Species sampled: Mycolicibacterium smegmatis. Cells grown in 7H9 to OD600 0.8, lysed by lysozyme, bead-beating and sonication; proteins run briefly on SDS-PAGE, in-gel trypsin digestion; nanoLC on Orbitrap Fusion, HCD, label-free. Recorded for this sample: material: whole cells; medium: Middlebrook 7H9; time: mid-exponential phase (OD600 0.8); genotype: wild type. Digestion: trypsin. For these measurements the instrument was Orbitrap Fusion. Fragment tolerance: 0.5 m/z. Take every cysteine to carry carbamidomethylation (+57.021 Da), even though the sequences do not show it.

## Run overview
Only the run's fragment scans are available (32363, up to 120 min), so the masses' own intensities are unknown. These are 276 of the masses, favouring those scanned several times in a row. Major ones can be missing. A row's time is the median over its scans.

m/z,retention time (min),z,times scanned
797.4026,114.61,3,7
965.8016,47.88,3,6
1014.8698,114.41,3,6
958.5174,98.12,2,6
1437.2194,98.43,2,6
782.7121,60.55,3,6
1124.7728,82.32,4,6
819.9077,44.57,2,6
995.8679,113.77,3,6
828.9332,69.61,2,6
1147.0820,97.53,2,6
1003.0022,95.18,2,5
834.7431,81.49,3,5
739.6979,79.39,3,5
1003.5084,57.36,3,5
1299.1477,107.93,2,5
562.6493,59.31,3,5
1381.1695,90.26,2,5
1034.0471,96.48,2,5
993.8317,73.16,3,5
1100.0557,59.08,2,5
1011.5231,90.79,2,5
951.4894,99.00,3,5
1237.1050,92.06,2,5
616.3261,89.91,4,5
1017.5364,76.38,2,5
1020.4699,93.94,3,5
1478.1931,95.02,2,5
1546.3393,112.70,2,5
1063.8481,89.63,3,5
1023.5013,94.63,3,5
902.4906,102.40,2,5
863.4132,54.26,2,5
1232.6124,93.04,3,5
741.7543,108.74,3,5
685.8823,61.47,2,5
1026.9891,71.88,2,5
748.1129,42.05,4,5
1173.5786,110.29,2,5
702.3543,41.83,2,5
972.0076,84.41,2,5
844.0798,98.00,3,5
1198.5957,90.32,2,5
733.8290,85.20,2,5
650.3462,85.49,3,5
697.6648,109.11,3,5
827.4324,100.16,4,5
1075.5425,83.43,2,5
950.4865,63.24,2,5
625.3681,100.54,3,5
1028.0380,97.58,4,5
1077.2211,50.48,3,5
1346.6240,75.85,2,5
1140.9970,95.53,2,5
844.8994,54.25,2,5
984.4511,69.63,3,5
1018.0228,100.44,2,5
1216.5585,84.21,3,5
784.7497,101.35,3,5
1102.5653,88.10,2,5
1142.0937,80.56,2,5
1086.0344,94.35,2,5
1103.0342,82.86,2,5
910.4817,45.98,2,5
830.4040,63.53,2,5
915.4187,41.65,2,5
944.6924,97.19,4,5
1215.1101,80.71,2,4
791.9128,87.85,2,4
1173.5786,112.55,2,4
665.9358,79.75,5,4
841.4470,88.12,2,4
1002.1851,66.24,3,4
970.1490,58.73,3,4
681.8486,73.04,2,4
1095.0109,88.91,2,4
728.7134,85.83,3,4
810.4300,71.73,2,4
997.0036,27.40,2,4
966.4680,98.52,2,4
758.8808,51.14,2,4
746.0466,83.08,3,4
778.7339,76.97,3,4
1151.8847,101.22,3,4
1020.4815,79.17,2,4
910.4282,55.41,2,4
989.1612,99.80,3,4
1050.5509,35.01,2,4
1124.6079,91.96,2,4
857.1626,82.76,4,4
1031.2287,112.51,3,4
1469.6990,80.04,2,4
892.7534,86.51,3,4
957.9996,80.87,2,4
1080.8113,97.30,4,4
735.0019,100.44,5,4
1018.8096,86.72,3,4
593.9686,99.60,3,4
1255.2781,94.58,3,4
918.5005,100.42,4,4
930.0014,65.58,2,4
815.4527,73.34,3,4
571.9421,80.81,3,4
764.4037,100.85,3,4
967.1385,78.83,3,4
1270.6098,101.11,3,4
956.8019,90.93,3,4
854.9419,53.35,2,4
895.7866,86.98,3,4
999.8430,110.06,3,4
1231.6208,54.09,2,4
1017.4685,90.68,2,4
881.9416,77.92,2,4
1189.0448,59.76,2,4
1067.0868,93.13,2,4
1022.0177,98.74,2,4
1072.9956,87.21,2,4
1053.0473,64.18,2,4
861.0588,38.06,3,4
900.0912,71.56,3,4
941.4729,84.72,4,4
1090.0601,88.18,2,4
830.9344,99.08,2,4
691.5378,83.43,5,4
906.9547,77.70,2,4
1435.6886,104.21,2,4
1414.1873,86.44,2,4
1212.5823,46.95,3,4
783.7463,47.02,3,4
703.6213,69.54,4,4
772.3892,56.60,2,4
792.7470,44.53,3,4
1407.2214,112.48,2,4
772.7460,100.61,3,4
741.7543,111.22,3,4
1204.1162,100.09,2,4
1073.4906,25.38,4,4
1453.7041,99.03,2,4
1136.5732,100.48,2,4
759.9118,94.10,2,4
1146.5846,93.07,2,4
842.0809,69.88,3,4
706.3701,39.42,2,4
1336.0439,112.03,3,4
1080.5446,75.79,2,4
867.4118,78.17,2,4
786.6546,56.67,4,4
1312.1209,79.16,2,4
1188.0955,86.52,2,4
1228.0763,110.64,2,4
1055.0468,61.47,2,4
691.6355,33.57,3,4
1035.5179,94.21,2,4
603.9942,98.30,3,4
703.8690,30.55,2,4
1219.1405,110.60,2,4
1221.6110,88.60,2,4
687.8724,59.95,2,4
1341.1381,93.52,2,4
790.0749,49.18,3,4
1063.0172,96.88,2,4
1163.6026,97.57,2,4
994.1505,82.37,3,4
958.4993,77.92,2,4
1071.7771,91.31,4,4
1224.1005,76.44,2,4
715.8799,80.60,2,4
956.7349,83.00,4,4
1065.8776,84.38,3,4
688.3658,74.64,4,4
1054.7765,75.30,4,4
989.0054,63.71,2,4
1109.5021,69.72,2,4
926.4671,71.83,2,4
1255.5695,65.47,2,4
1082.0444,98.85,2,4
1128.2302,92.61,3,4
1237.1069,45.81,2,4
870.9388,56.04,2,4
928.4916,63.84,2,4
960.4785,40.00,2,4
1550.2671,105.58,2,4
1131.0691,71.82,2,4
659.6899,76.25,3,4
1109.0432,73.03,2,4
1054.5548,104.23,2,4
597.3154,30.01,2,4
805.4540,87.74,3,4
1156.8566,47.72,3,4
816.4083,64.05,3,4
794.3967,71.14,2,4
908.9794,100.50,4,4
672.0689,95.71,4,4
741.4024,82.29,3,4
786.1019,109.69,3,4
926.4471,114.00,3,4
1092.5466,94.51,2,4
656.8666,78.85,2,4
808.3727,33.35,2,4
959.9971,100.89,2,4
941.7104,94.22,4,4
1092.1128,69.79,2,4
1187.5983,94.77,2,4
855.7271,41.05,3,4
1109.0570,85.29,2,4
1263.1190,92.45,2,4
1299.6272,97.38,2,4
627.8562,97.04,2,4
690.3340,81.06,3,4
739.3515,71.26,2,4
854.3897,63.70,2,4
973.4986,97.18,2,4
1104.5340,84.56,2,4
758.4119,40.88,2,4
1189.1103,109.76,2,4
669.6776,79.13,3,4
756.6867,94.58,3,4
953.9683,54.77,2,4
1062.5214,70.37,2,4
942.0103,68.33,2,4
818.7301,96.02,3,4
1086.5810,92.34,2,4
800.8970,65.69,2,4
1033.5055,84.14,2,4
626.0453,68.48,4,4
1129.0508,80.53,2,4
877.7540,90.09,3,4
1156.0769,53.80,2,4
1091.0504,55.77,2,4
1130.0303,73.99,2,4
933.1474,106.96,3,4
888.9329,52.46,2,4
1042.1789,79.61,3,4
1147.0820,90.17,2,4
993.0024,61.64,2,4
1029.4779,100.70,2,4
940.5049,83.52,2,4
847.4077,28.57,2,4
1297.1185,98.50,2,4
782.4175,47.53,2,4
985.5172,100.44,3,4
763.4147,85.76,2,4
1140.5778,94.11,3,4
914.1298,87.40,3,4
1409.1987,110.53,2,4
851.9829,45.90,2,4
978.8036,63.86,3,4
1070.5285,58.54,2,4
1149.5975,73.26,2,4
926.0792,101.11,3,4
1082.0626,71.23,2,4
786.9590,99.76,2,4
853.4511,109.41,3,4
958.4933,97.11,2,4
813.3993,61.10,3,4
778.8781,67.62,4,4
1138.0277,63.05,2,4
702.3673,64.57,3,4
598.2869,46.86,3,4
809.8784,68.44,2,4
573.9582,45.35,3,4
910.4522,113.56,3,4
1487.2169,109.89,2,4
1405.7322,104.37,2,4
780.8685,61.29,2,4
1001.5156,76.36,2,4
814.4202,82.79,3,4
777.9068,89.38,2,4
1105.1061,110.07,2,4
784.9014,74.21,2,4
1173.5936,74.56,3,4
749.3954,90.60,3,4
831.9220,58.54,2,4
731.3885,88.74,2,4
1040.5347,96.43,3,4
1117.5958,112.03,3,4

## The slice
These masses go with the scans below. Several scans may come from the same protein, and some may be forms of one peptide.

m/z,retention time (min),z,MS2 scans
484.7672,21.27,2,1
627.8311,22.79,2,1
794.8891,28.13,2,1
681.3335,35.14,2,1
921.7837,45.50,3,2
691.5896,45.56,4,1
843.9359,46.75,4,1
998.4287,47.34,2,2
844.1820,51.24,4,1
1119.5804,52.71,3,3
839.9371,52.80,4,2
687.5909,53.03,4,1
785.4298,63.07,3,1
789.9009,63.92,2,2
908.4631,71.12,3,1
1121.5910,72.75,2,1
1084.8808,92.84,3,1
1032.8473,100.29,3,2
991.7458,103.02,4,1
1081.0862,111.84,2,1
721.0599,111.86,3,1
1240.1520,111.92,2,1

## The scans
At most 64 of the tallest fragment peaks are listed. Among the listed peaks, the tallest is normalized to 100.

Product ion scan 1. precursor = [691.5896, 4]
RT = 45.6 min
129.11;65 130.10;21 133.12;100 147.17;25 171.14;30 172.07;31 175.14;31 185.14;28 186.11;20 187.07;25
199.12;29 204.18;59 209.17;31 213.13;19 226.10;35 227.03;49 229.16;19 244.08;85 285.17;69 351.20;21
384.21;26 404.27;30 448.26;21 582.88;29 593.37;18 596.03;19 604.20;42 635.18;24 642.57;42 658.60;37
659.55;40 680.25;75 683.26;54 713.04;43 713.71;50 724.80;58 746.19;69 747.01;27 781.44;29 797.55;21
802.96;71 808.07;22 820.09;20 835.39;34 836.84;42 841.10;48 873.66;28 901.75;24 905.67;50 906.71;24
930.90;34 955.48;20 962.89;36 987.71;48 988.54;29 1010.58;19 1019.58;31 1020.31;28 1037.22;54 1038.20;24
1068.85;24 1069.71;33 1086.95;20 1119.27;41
ID: DQNGLVVLDHDEHM[+15.9949]RPGTTVESLGK
Estimated confidence: secure
Other possibilities: none found
Ion assignments:
147.17 y1
204.18 y2
404.27 y4
836.84 y15 2+
905.67 y16 2+
962.89 y17 2+
642.57 y17 3+
1019.58 y18 2+
680.25 y18 3+
1068.85 y19 2+
713.04 y19 3+
746.19 y20 3+
802.96 y22 3+
841.10 y23 3+
244.08 b2
129.11 y1-H2O
187.07 y2-NH3
1010.58 y18-H2O 2+
226.10 b2-H2O
604.20 y16 3+ or b11 2+

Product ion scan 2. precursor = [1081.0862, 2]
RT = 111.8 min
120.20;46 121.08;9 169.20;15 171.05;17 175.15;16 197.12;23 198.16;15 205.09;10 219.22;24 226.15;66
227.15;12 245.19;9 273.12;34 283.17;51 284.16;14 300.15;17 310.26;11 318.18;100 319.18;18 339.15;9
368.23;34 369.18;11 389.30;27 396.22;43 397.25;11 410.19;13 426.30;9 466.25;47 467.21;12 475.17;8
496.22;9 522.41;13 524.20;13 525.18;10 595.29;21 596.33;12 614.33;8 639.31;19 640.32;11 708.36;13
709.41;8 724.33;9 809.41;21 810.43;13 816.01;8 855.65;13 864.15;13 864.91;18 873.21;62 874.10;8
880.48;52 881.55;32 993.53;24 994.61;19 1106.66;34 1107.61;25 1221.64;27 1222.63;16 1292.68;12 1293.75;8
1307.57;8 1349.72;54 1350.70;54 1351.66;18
ID: IGFVPQGIGADLIATIEGFSR
Estimated confidence: secure
Other possibilities: none found
Ion assignments:
175.15 y1
466.25 y4
595.29 y5
708.36 y6
809.41 y7
880.48 y8
993.53 y9
1106.66 y10
1221.64 y11
1292.68 y12
1349.72 y13
873.21 y17 2+
171.05 b2
318.18 b3
245.19 y2-NH3
300.15 b3-H2O
496.22 b5-H2O
389.30 a4
614.33 a6
120.20 F immonium
467.21 y4 isotope
810.43 y7 isotope
881.55 y8 isotope
994.61 y9 isotope
1107.61 y10 isotope
1222.63 y11 isotope
1293.75 y12 isotope
1350.70 y13 isotope

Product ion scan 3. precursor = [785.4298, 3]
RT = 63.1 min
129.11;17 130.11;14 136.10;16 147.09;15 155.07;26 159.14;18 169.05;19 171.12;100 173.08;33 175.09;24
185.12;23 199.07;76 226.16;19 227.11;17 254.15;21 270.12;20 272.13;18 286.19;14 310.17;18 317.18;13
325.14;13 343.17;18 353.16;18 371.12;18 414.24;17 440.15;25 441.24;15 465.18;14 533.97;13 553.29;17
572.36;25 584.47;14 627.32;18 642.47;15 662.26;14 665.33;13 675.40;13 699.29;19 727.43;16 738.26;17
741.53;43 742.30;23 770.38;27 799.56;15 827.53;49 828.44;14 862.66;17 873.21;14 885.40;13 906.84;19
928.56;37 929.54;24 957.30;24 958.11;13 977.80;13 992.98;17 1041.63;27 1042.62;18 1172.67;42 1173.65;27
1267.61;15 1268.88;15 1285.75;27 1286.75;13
ID: VVATATSGADPVIMLTGPTPATRK
Estimated confidence: secure
Other possibilities: none found
Ion assignments:
147.09 y1
572.36 y5
770.38 y7
827.53 y8
928.56 y9
1041.63 y10
1172.67 y11
1285.75 y12
741.53 y14 2+
906.84 y18 2+
957.30 y19 2+
199.07 b2
270.12 b3
129.11 y1-H2O
286.19 y2-NH3
353.16 b4-H2O
171.12 a2
414.24 y8 2+ or a5
828.44 y8 isotope
929.54 y9 isotope
1042.62 y10 isotope
1173.65 y11 isotope
1286.75 y12 isotope

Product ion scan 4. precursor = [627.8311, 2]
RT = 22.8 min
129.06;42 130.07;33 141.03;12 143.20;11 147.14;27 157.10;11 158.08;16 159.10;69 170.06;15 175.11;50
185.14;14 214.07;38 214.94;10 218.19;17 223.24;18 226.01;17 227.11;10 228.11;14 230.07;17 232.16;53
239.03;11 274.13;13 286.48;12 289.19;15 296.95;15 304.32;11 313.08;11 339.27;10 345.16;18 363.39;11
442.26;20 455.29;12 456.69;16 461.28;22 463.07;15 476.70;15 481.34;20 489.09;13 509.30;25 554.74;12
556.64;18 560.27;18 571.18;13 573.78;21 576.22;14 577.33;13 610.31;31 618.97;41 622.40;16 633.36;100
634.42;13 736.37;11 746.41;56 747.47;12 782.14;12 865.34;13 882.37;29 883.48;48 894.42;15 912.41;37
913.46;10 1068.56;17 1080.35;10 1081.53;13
ID: GSVQHLGSTVGGR
Estimated confidence: secure
Other possibilities: none found
Ion assignments:
175.11 y1
232.16 y2
289.19 y3
576.22 y6
633.36 y7
746.41 y8
883.48 y9
442.26 y9 2+
509.30 b5
622.40 b6
157.10 y1-H2O
158.08 y1-NH3
214.07 y2-H2O
481.34 a5
618.97 precursor-H2O 2+
634.42 y7 isotope
747.47 y8 isotope

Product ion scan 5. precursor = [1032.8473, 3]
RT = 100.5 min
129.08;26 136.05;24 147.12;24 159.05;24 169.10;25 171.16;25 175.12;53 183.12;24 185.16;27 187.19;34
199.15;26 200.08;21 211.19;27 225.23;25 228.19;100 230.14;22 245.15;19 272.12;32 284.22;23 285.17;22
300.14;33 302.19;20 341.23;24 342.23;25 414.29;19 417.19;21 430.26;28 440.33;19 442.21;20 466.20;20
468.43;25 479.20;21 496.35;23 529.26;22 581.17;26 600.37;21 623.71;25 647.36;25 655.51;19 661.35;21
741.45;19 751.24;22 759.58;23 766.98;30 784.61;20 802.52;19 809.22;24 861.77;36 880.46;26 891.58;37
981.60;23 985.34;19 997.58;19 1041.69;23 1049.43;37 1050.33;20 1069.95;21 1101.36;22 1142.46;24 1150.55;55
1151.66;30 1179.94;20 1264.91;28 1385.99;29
ID: LNVNGGAIAMGHPLGATGAMITGTMVDELER
Estimated confidence: probable
Other possibilities: none found
Ion assignments:
175.12 y1
417.19 y3
661.35 y5
891.58 y7
1049.43 y9
1150.55 y10
981.60 y19 2+
1179.94 y23 2+
1385.99 y28 2+
228.19 b2
529.26 y4-NH3
211.19 b2-NH3
1050.33 y9 isotope
1151.66 y10 isotope

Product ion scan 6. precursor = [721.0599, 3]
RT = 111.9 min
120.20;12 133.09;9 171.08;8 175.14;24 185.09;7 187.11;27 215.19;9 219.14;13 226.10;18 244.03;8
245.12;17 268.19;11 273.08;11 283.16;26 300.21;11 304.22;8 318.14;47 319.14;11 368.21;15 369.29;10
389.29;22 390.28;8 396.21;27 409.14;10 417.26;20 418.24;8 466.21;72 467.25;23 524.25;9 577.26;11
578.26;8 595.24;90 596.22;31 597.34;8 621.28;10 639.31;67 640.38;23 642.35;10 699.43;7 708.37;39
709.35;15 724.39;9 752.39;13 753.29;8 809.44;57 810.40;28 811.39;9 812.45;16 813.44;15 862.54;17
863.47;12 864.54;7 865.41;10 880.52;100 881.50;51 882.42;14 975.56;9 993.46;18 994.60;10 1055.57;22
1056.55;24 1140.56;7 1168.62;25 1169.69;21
The same neutral mass as scan 2, in a different charge state and at about the same time. Recurring here: that scan's b3, y1, y4, y5, y6, y7, y8 and y9.
ID: IGFVPQGIGADLIATIEGFSR
Estimated confidence: secure
Other possibilities: none found
Ion assignments:
175.14 y1
409.14 y3
466.21 y4
595.24 y5
708.37 y6
809.44 y7
880.52 y8
993.46 y9
171.08 b2
318.14 b3
417.26 b4
642.35 b6
699.43 b7
812.45 b8
1055.57 b11
1168.62 b12
245.12 y2-NH3
577.26 y5-H2O
975.56 y9-H2O
300.21 b3-H2O
389.29 a4
120.20 F immonium
467.25 y4 isotope
596.22 y5 isotope
709.35 y6 isotope
810.40 y7 isotope
881.50 y8 isotope
994.60 y9 isotope
1169.69 b12 isotope

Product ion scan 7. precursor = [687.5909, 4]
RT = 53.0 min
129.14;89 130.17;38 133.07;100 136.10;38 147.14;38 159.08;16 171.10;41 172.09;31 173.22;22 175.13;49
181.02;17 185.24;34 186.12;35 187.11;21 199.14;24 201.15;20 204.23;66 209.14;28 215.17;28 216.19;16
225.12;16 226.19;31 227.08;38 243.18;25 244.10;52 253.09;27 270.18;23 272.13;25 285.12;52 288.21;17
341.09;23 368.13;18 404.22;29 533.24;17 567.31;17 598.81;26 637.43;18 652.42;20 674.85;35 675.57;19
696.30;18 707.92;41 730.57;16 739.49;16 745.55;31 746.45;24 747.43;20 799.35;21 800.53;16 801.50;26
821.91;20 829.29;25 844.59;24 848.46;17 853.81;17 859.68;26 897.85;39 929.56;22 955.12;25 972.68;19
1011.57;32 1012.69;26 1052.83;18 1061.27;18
Relative to scan 1, the neutral mass is about 15.99 Da lighter. The peaks in common include scan 1's b2, y1, y2 and y4. Shifted by that mass, divided by the ion's charge: scan 1's y15 2+ to 829.29, y16 2+ to 897.85, y17 2+ to 955.12, y18 2+ to 1011.57, y18 3+ to 674.85.
ID: DQNGLVVLDHDEHMRPGTTVESLGK
Estimated confidence: probable
Other possibilities: none found
Ion assignments:
147.14 y1
204.23 y2
404.22 y4
533.24 y5
829.29 y15 2+
897.85 y16 2+
598.81 y16 3+
955.12 y17 2+
1011.57 y18 2+
674.85 y18 3+
1061.27 y19 2+
707.92 y19 3+
244.10 b2
129.14 y1-H2O
186.12 y2-H2O
226.19 b2-H2O
341.09 b3-NH3

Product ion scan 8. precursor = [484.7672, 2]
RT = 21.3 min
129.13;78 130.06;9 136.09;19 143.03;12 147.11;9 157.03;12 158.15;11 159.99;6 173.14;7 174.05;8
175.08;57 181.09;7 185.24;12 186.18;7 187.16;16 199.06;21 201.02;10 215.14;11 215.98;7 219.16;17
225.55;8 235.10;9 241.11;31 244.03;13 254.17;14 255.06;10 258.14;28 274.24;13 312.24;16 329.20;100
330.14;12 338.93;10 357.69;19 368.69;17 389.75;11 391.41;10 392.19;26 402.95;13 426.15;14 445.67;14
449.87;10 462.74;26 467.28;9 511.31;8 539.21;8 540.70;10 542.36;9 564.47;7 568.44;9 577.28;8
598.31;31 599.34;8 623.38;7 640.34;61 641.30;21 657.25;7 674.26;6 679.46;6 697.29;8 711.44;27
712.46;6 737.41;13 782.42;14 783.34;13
ID: TRLPGDGPR
Estimated confidence: secure
Other possibilities: none found
Ion assignments:
175.08 y1
329.20 y3
598.31 y6
711.44 y7
258.14 b2
640.34 b6
697.29 b7
254.17 y2-H2O
241.11 b2-NH3
623.38 b6-NH3
679.46 b7-H2O
599.34 y6 isotope
641.30 b6 isotope
712.46 y7 isotope

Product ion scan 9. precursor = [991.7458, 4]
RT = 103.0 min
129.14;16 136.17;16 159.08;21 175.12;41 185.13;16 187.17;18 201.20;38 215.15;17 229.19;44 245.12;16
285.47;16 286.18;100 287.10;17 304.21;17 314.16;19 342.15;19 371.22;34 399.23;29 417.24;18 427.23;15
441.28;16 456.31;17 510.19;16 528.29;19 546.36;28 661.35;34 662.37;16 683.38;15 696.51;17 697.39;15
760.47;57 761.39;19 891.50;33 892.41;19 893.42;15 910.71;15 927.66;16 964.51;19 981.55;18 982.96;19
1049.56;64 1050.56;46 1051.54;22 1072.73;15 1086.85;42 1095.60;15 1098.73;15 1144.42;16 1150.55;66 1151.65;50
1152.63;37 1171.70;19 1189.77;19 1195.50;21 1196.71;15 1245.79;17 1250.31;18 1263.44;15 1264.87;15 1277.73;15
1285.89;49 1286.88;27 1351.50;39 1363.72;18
Compared with scan 5, this peptide measures about 867.43 Da heavier. The peaks in common include that scan's y1, y3, y5, y7, y9 and y10. Moved by the same mass: scan 5's b2 to 1095.60 (b10 here).
ID: DLGIPDEKLNVNGGAIAMGHPLGATGAMITGTMVDELER
Estimated confidence: secure
Other possibilities: none found
Ion assignments:
175.12 y1
304.21 y2
417.24 y3
546.36 y4
661.35 y5
760.47 y6
891.50 y7
1049.56 y9
1150.55 y10
1144.42 y22 2+
229.19 b2
286.18 b3
399.23 b4
1095.60 b10
683.38 b13 2+
1250.31 b26 2+
1285.89 b27 2+
1351.50 b28 2+
528.29 y4-H2O
964.51 b9-NH3
201.20 a2
981.55 b9 or y19 2+
662.37 y5 isotope
761.39 y6 isotope
892.41 y7 isotope
1151.65 y10 isotope

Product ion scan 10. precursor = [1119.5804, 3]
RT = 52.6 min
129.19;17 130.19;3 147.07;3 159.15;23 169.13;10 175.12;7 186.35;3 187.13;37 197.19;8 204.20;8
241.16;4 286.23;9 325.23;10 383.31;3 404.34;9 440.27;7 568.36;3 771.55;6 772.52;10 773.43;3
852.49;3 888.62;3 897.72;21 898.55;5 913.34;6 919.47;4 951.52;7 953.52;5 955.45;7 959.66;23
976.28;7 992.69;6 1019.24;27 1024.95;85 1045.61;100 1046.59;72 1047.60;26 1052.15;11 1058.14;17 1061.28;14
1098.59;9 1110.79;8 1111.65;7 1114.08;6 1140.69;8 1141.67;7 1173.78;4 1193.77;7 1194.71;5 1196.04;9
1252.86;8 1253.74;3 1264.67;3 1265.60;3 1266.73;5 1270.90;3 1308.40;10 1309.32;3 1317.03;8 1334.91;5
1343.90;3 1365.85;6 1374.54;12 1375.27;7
Relative to scan 7, the neutral mass is about 609.38 Da heavier. Recurring here: that scan's y1, y2, y4, y16 2+ and y19 2+.
ID: SVVPVKDQNGLVVLDHDEHMRPGTTVESLGK
Estimated confidence: secure
Other possibilities: none found
Ion assignments:
147.07 y1
204.20 y2
404.34 y4
771.55 y14 2+
897.72 y16 2+
1061.28 y19 2+
1110.79 y20 2+
1196.04 y22 2+
1252.86 y23 2+
1374.54 y25 2+
1024.95 y28 3+
187.13 b2
286.23 b3
383.31 b4
129.19 y1-H2O
888.62 y16-H2O 2+
169.13 b2-H2O
159.15 a2 or y3 2+

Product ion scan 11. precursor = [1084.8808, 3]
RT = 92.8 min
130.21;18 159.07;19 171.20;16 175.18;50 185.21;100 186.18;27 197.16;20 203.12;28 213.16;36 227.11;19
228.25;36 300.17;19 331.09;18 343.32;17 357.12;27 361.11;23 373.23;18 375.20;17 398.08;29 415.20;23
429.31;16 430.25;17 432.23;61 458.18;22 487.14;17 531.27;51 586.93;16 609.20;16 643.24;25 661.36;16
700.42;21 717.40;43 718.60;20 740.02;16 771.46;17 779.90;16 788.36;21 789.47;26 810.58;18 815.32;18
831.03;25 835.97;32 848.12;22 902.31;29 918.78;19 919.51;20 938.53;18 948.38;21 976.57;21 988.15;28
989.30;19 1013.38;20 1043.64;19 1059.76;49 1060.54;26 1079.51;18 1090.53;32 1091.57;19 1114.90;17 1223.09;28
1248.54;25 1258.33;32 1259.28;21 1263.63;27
Compared with scan 5, the neutral mass is about 156.10 Da heavier. The peaks in common include scan 5's b2 and y1. Moved by the same mass, divided by the ion's charge: scan 5's y19 2+ to 1059.76 (y20 2+ here).
ID: LNVNGGAIAMGHPLGATGAMITGTMVDELERR
Estimated confidence: uncertain
Other possibilities: none found
Ion assignments:
175.18 y1
331.09 y2
1059.76 y20 2+
815.32 y23 3+
228.25 b2
810.58 b9
788.36 b17 2+

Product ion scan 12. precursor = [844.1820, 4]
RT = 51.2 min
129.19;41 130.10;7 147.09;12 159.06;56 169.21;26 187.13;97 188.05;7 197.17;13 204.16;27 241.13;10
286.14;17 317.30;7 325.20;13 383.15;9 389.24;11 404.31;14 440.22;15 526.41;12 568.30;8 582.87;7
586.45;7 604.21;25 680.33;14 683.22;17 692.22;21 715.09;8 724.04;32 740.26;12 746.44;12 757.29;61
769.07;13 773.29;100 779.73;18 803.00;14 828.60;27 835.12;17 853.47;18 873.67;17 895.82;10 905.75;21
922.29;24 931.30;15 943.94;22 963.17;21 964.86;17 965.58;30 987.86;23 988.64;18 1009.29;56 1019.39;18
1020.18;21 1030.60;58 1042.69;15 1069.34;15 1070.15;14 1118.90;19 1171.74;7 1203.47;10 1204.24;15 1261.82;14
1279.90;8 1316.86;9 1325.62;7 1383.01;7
Compared with scan 10, the neutral mass is about 16.98 Da heavier. Shared peaks include that scan's b2, b3, b4, y1, y2 and y4. Moved by the same mass, divided by the ion's charge: scan 10's y14 2+ to 779.73, y16 2+ to 905.75, y19 2+ to 1069.34, y20 2+ to 1118.90, y25 2+ to 1383.01.
ID: SVVPVKDQN[+0.9840]GLVVLDHDEHM[+15.9949]RPGTTVESLGK
Estimated confidence: uncertain
Other possibilities: none found
Ion assignments:
147.09 y1
204.16 y2
317.30 y3
404.31 y4
715.09 y13 2+
779.73 y14 2+
905.75 y16 2+
604.21 y16 3+
963.17 y17 2+
1019.39 y18 2+
680.33 y18 3+
1069.34 y19 2+
1118.90 y20 2+
746.44 y20 3+
1203.47 y22 2+
803.00 y22 3+
1325.62 y24 2+
1383.01 y25 2+
922.29 y25 3+
1030.60 y28 3+
187.13 b2
286.14 b3
383.15 b4
853.47 b8
568.30 b16 3+
129.19 y1-H2O
169.21 b2-H2O
159.06 a2

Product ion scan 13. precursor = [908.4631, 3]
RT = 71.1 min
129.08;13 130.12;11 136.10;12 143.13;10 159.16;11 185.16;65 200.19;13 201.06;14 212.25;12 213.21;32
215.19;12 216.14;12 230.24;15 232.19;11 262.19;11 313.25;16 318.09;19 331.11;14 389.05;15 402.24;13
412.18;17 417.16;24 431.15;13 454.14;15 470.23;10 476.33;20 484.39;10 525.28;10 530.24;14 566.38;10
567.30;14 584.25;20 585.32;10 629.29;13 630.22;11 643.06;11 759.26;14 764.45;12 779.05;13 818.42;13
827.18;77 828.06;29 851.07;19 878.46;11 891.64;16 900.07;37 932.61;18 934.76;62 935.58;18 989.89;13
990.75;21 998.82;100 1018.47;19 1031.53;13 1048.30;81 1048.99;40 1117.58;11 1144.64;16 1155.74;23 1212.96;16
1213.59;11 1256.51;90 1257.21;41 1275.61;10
ID: VISDDVVQSQPWTGRPGAALGEAVDR
Estimated confidence: probable
Other possibilities: none found
Ion assignments:
389.05 y3
759.26 y7
827.18 y16 2+
934.76 y18 2+
998.82 y19 2+
1048.30 y20 2+
1212.96 y23 2+
1256.51 y24 2+
213.21 b2
530.24 b5
629.29 b6
1275.61 b25 2+
185.16 a2
159.16 W immonium

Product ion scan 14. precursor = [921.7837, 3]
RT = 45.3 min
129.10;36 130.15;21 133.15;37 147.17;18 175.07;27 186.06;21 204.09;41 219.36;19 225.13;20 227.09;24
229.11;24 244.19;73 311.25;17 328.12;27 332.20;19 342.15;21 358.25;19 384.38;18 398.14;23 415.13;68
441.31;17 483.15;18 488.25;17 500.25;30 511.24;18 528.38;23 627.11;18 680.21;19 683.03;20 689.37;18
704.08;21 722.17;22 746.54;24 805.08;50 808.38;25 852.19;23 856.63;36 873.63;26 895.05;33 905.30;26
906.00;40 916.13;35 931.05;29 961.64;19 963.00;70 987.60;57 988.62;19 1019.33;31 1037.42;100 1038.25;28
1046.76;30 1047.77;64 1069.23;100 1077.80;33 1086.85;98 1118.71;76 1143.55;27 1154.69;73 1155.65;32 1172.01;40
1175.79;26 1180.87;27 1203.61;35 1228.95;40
Same neutral mass as scan 1, in a different charge state and at about the same time. Recurring here: that scan's b2, y1, y2, y16 2+, y17 2+, y18 2+, y18 3+ and y19 2+.
ID: DQNGLVVLDHDEHM[+15.9949]RPGTTVESLGK
Estimated confidence: secure
Other possibilities: none found
Ion assignments:
147.17 y1
204.09 y2
905.30 y16 2+
963.00 y17 2+
1019.33 y18 2+
680.21 y18 3+
1069.23 y19 2+
1118.71 y20 2+
1203.61 y22 2+
244.19 b2
358.25 b3
415.13 b4
528.38 b5
627.11 b6
1180.87 b21 2+
129.10 y1-H2O
186.06 y2-H2O
227.09 b2-NH3
398.14 b4-NH3
511.24 b5-NH3
916.13 precursor-H2O 3+

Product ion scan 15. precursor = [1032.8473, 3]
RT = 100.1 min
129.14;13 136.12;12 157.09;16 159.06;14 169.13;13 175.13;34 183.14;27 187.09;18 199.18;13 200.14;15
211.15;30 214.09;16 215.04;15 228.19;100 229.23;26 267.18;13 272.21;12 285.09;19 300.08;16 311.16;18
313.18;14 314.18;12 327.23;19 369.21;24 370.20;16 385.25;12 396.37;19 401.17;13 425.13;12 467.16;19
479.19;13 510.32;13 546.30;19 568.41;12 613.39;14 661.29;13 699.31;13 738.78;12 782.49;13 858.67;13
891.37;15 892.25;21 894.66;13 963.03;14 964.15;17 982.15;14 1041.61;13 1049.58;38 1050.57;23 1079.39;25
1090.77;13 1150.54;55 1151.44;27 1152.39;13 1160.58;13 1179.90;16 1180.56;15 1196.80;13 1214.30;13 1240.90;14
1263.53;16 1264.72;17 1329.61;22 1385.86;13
Same precursor as scan 5 and at about the same time. Shared peaks include that scan's b2, y1, y5, y7, y9, y10, y23 2+ and y28 2+.
ID: LNVNGGAIAMGHPLGATGAMITGTMVDELER
Estimated confidence: probable
Other possibilities: none found
Ion assignments:
175.13 y1
546.30 y4
661.29 y5
891.37 y7
1049.58 y9
1150.54 y10
1263.53 y11
1179.90 y23 2+
1385.86 y28 2+
228.19 b2
327.23 b3
568.41 b12 2+
157.09 y1-H2O
211.15 b2-NH3
200.14 a2
782.49 a9
1050.57 y9 isotope
1151.44 y10 isotope

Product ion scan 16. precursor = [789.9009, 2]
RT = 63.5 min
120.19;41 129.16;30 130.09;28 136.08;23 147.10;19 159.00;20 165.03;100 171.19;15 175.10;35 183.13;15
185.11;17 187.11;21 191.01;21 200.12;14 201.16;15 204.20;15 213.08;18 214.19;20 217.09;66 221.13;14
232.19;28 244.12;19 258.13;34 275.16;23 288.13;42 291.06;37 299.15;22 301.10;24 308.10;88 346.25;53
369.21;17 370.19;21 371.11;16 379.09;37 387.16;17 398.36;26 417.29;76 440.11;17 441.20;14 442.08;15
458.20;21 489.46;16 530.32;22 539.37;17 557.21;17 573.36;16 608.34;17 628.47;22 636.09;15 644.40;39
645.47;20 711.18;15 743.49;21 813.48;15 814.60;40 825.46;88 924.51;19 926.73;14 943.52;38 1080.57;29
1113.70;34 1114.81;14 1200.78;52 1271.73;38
ID: FCASGLEAVNIAAQK
Estimated confidence: secure
Other possibilities: none found
Ion assignments:
147.10 y1
275.16 y2
346.25 y3
417.29 y4
530.32 y5
644.40 y6
743.49 y7
814.60 y8
943.52 y9
1113.70 y11
1200.78 y12
1271.73 y13
308.10 b2
379.09 b3
129.16 y1-H2O
258.13 y2-NH3
608.34 a6
645.47 y6 isotope
1114.81 y11 isotope

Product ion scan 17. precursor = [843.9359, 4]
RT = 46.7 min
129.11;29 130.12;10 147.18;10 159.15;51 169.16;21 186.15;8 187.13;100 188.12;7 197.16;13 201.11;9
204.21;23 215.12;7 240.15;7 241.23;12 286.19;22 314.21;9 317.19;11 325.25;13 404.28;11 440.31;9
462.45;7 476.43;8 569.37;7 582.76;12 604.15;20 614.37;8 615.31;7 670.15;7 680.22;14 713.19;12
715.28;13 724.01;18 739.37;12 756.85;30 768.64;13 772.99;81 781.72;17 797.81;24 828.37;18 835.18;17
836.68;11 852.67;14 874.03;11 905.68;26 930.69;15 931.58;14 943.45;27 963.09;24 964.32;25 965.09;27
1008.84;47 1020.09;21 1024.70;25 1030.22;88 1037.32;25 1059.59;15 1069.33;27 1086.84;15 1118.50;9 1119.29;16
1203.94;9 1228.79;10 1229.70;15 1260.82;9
Against scan 10, this peptide measures about 16.00 Da heavier. Shared peaks include scan 10's b2, b3, y1, y2 and y4. Moved by the same mass, divided by the ion's charge: scan 10's y16 2+ to 905.68, y19 2+ to 1069.33, y20 2+ to 1118.50, y22 2+ to 1203.94, y23 2+ to 1260.82.
ID: SVVPVKDQNGLVVLDHDEHM[+15.9949]RPGTTVESLGK
Estimated confidence: secure
Other possibilities: none found
Ion assignments:
147.18 y1
204.21 y2
317.19 y3
404.28 y4
905.68 y16 2+
604.15 y16 3+
963.09 y17 2+
680.22 y18 3+
1069.33 y19 2+
713.19 y19 3+
1118.50 y20 2+
1203.94 y22 2+
1260.82 y23 2+
1030.22 y28 3+
187.13 b2
286.19 b3
1024.70 b10
569.37 b11 2+
129.11 y1-H2O
186.15 y2-H2O
614.37 y6-H2O
169.16 b2-H2O
159.15 a2

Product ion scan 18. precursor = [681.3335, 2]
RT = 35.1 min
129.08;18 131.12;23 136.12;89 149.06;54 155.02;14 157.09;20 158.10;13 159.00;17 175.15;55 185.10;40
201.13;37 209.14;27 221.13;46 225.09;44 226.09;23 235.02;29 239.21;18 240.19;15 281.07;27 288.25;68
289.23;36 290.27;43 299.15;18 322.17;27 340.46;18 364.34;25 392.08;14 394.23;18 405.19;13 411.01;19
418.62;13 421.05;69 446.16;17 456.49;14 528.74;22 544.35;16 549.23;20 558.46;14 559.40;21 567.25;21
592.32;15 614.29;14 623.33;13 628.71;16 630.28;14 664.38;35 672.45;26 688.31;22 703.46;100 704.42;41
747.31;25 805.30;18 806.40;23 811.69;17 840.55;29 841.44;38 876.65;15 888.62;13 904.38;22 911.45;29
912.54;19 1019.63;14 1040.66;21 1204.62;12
ID: SAYEAHGATWLR
Estimated confidence: secure
Other possibilities: none found
Ion assignments:
175.15 y1
288.25 y2
703.46 y6
840.55 y7
421.05 y7 2+
911.45 y8
456.49 y8 2+
1040.66 y9
322.17 b3
394.23 b8 2+
157.09 y1-H2O
131.12 a2
688.31 a7
672.45 precursor-H2O 2+
136.12 Y immonium
704.42 y6 isotope
912.54 y8 isotope

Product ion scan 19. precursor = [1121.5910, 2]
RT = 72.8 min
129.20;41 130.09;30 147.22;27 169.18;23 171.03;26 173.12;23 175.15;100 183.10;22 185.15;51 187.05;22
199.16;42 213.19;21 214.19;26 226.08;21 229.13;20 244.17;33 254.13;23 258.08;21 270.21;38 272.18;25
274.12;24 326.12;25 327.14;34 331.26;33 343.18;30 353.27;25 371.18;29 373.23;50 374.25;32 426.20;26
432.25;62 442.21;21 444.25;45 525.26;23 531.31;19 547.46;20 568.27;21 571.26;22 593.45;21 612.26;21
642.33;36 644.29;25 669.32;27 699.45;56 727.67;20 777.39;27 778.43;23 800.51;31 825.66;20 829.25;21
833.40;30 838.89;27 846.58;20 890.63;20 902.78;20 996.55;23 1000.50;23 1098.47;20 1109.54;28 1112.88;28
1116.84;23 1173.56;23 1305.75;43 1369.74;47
Relative to scan 3, the neutral mass is about 112.10 Da lighter. The peaks in common include scan 3's b2 and b3. Shifted by that mass: that scan's y12 to 1173.56 (y11 here).
ID: VVATATSGADPVIM[+15.9949]LTGPTPATR
Estimated confidence: secure
Other possibilities: none found
Ion assignments:
175.15 y1
444.25 y4
642.33 y6
699.45 y7
800.51 y8
1173.56 y11
1369.74 y13
199.16 b2
270.21 b3
371.18 b4
442.21 b5
258.08 y2-H2O
426.20 y4-H2O
353.27 b4-H2O
525.26 b6-H2O
612.26 b7-H2O
669.32 b8-H2O
171.03 a2
1112.88 precursor-H2O 2+

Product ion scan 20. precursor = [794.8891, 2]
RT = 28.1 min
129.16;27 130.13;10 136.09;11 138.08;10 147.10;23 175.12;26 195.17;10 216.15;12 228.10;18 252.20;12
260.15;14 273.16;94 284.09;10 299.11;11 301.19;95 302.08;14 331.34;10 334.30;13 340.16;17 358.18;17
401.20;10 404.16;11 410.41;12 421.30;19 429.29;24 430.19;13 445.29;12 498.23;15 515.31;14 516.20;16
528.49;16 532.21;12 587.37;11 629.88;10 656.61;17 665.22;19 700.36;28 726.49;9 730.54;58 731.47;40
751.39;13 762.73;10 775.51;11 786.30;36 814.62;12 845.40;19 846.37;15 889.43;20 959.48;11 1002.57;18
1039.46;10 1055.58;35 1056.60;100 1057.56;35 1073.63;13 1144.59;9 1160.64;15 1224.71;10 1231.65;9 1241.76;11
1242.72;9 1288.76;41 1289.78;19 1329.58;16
ID: none found

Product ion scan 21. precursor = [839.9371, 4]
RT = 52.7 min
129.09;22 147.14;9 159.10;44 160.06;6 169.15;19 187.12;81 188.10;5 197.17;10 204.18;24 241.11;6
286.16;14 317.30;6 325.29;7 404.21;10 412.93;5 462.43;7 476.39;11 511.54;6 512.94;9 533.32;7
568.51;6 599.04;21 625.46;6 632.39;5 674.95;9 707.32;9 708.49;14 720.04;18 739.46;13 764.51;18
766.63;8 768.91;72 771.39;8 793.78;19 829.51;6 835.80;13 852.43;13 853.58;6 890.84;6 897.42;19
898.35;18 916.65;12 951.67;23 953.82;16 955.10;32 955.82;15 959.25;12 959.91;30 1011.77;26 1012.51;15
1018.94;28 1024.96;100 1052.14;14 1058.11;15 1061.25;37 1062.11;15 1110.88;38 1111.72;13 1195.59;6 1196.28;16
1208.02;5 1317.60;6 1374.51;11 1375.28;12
The same neutral mass as scan 10, in a different charge state and at about the same time. The peaks in common include scan 10's y4, y14 2+, y16 2+, y19 2+, y20 2+, y22 2+, y25 2+ and y28 3+.
ID: SVVPVKDQNGLVVLDHDEHMRPGTTVESLGK
Estimated confidence: secure
Other possibilities: none found
Ion assignments:
147.14 y1
204.18 y2
317.30 y3
404.21 y4
533.32 y5
632.39 y6
771.39 y14 2+
897.42 y16 2+
599.04 y16 3+
955.10 y17 2+
1011.77 y18 2+
674.95 y18 3+
1061.25 y19 2+
1110.88 y20 2+
1195.59 y22 2+
1374.51 y25 2+
916.65 y25 3+
959.25 y26 3+
1024.96 y28 3+
187.12 b2
286.16 b3
512.94 b10 2+
129.09 y1-H2O
169.15 b2-H2O
708.49 b7-NH3
159.10 a2
707.32 b7-H2O or y13 2+

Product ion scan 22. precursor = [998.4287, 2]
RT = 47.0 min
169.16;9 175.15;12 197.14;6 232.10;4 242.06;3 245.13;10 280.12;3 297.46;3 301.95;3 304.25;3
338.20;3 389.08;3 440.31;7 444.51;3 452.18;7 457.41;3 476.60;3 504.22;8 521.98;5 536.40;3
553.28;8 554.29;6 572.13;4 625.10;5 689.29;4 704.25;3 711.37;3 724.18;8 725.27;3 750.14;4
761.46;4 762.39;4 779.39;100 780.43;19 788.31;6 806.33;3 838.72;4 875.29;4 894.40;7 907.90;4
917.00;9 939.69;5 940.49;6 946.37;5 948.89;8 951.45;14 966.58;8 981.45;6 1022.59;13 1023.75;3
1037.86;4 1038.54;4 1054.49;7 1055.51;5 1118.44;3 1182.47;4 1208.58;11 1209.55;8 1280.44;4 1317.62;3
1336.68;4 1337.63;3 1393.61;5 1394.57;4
ID: VPM[+15.9949]GSDGGAWAGDPETNYR
Estimated confidence: secure
Other possibilities: none found
Ion assignments:
175.15 y1
338.20 y2
452.18 y3
553.28 y4
779.39 y6
894.40 y7
951.45 y8
1022.59 y9
1208.58 y10
1336.68 y12
1393.61 y13
948.89 y18 2+
197.14 b2
788.31 b9
761.46 y6-H2O
762.39 y6-NH3
169.16 a2
689.29 a8
780.43 y6 isotope
1023.75 y9 isotope
1209.55 y10 isotope
1337.63 y12 isotope
1394.57 y13 isotope

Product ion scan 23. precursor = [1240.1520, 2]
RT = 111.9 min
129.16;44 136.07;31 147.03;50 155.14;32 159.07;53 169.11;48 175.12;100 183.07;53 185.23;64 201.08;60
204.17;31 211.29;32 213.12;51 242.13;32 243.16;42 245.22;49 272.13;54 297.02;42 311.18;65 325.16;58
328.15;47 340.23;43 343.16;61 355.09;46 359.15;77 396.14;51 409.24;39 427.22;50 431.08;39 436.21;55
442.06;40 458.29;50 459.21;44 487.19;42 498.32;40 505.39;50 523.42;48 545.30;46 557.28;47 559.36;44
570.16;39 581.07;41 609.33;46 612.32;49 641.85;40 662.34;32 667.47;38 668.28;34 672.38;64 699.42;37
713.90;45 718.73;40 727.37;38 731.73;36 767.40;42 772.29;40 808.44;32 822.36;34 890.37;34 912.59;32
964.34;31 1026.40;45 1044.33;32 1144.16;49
ID: AGLTVDDIDLFELNEAFASVVLK
Estimated confidence: probable
Other possibilities: none found
Ion assignments:
147.03 y1
359.15 y3
458.29 y4
545.30 y5
242.13 b3
343.16 b4
557.28 b6
672.38 b7
325.16 b4-H2O
767.40 b8-H2O
129.16 b2 or y1-H2O

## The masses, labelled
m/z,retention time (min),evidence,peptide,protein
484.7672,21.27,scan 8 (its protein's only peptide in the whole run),TRLPGDGPR,Pyruvate dehydrogenase E1 component (I7FJH0) (rests on one peptide)
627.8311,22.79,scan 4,GSVQHLGSTVGGR,Anthranilate synthase component I (A0R0V8)
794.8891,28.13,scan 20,unknown,-
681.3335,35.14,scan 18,SAYEAHGATWLR,Anthranilate synthase component I (A0R0V8)
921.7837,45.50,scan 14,DQNGLVVLDHDEHM[+15.9949]RPGTTVESLGK,Acetyl-CoA acetyltransferase (A0R466)
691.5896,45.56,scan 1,DQNGLVVLDHDEHM[+15.9949]RPGTTVESLGK,Acetyl-CoA acetyltransferase (A0R466)
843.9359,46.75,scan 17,SVVPVKDQNGLVVLDHDEHM[+15.9949]RPGTTVESLGK,Acetyl-CoA acetyltransferase (A0R466)
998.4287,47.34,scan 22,VPM[+15.9949]GSDGGAWAGDPETNYR,Acetyl-CoA acetyltransferase (A0R466)
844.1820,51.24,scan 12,SVVPVKDQN[+0.9840]GLVVLDHDEHM[+15.9949]RPGTTVESLGK (uncertain),"Acetyl-CoA acetyltransferase (A0R466), if the peptide is right"
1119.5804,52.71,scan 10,SVVPVKDQNGLVVLDHDEHMRPGTTVESLGK,Acetyl-CoA acetyltransferase (A0R466)
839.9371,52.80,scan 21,SVVPVKDQNGLVVLDHDEHMRPGTTVESLGK,Acetyl-CoA acetyltransferase (A0R466)
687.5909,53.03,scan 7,DQNGLVVLDHDEHMRPGTTVESLGK,Acetyl-CoA acetyltransferase (A0R466)
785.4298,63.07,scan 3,VVATATSGADPVIMLTGPTPATRK,Acetyl-CoA acetyltransferase (A0R466)
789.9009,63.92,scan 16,FCASGLEAVNIAAQK,Acetyl-CoA acetyltransferase (A0R466)
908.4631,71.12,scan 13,VISDDVVQSQPWTGRPGAALGEAVDR,Anthranilate synthase component I (A0R0V8)
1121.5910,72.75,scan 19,VVATATSGADPVIM[+15.9949]LTGPTPATR,Acetyl-CoA acetyltransferase (A0R466)
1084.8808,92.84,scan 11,LNVNGGAIAMGHPLGATGAMITGTMVDELERR (uncertain),"Acetyl-CoA acetyltransferase (A0R466), if the peptide is right"
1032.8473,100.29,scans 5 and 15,LNVNGGAIAMGHPLGATGAMITGTMVDELER,Acetyl-CoA acetyltransferase (A0R466)
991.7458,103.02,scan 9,DLGIPDEKLNVNGGAIAMGHPLGATGAMITGTMVDELER,Acetyl-CoA acetyltransferase (A0R466)
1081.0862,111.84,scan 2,IGFVPQGIGADLIATIEGFSR,Acetyl-CoA acetyltransferase (A0R466)
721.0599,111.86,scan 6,IGFVPQGIGADLIATIEGFSR,Acetyl-CoA acetyltransferase (A0R466)
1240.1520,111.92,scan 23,AGLTVDDIDLFELNEAFASVVLK,Acetyl-CoA acetyltransferase (A0R466)

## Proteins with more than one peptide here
- Scans 1, 2, 3, 5, 6, 7, 9, 10, 14, 15, 16, 17, 19, 21, 22 and 23: 10 peptides of Acetyl-CoA acetyltransferase (MSMEG_5721, A0R466). These scans cover residues 91-105, 125-164, 190-220, 286-309, 314-336 and 340-378 of its 403 residues. Scans 11 and 12 may belong here too.
- Scans 4, 13 and 18: 3 peptides of Anthranilate synthase component I (MSMEG_4524, A0R0V8). These scans cover residues 73-98, 330-342 and 406-417 of its 450 residues.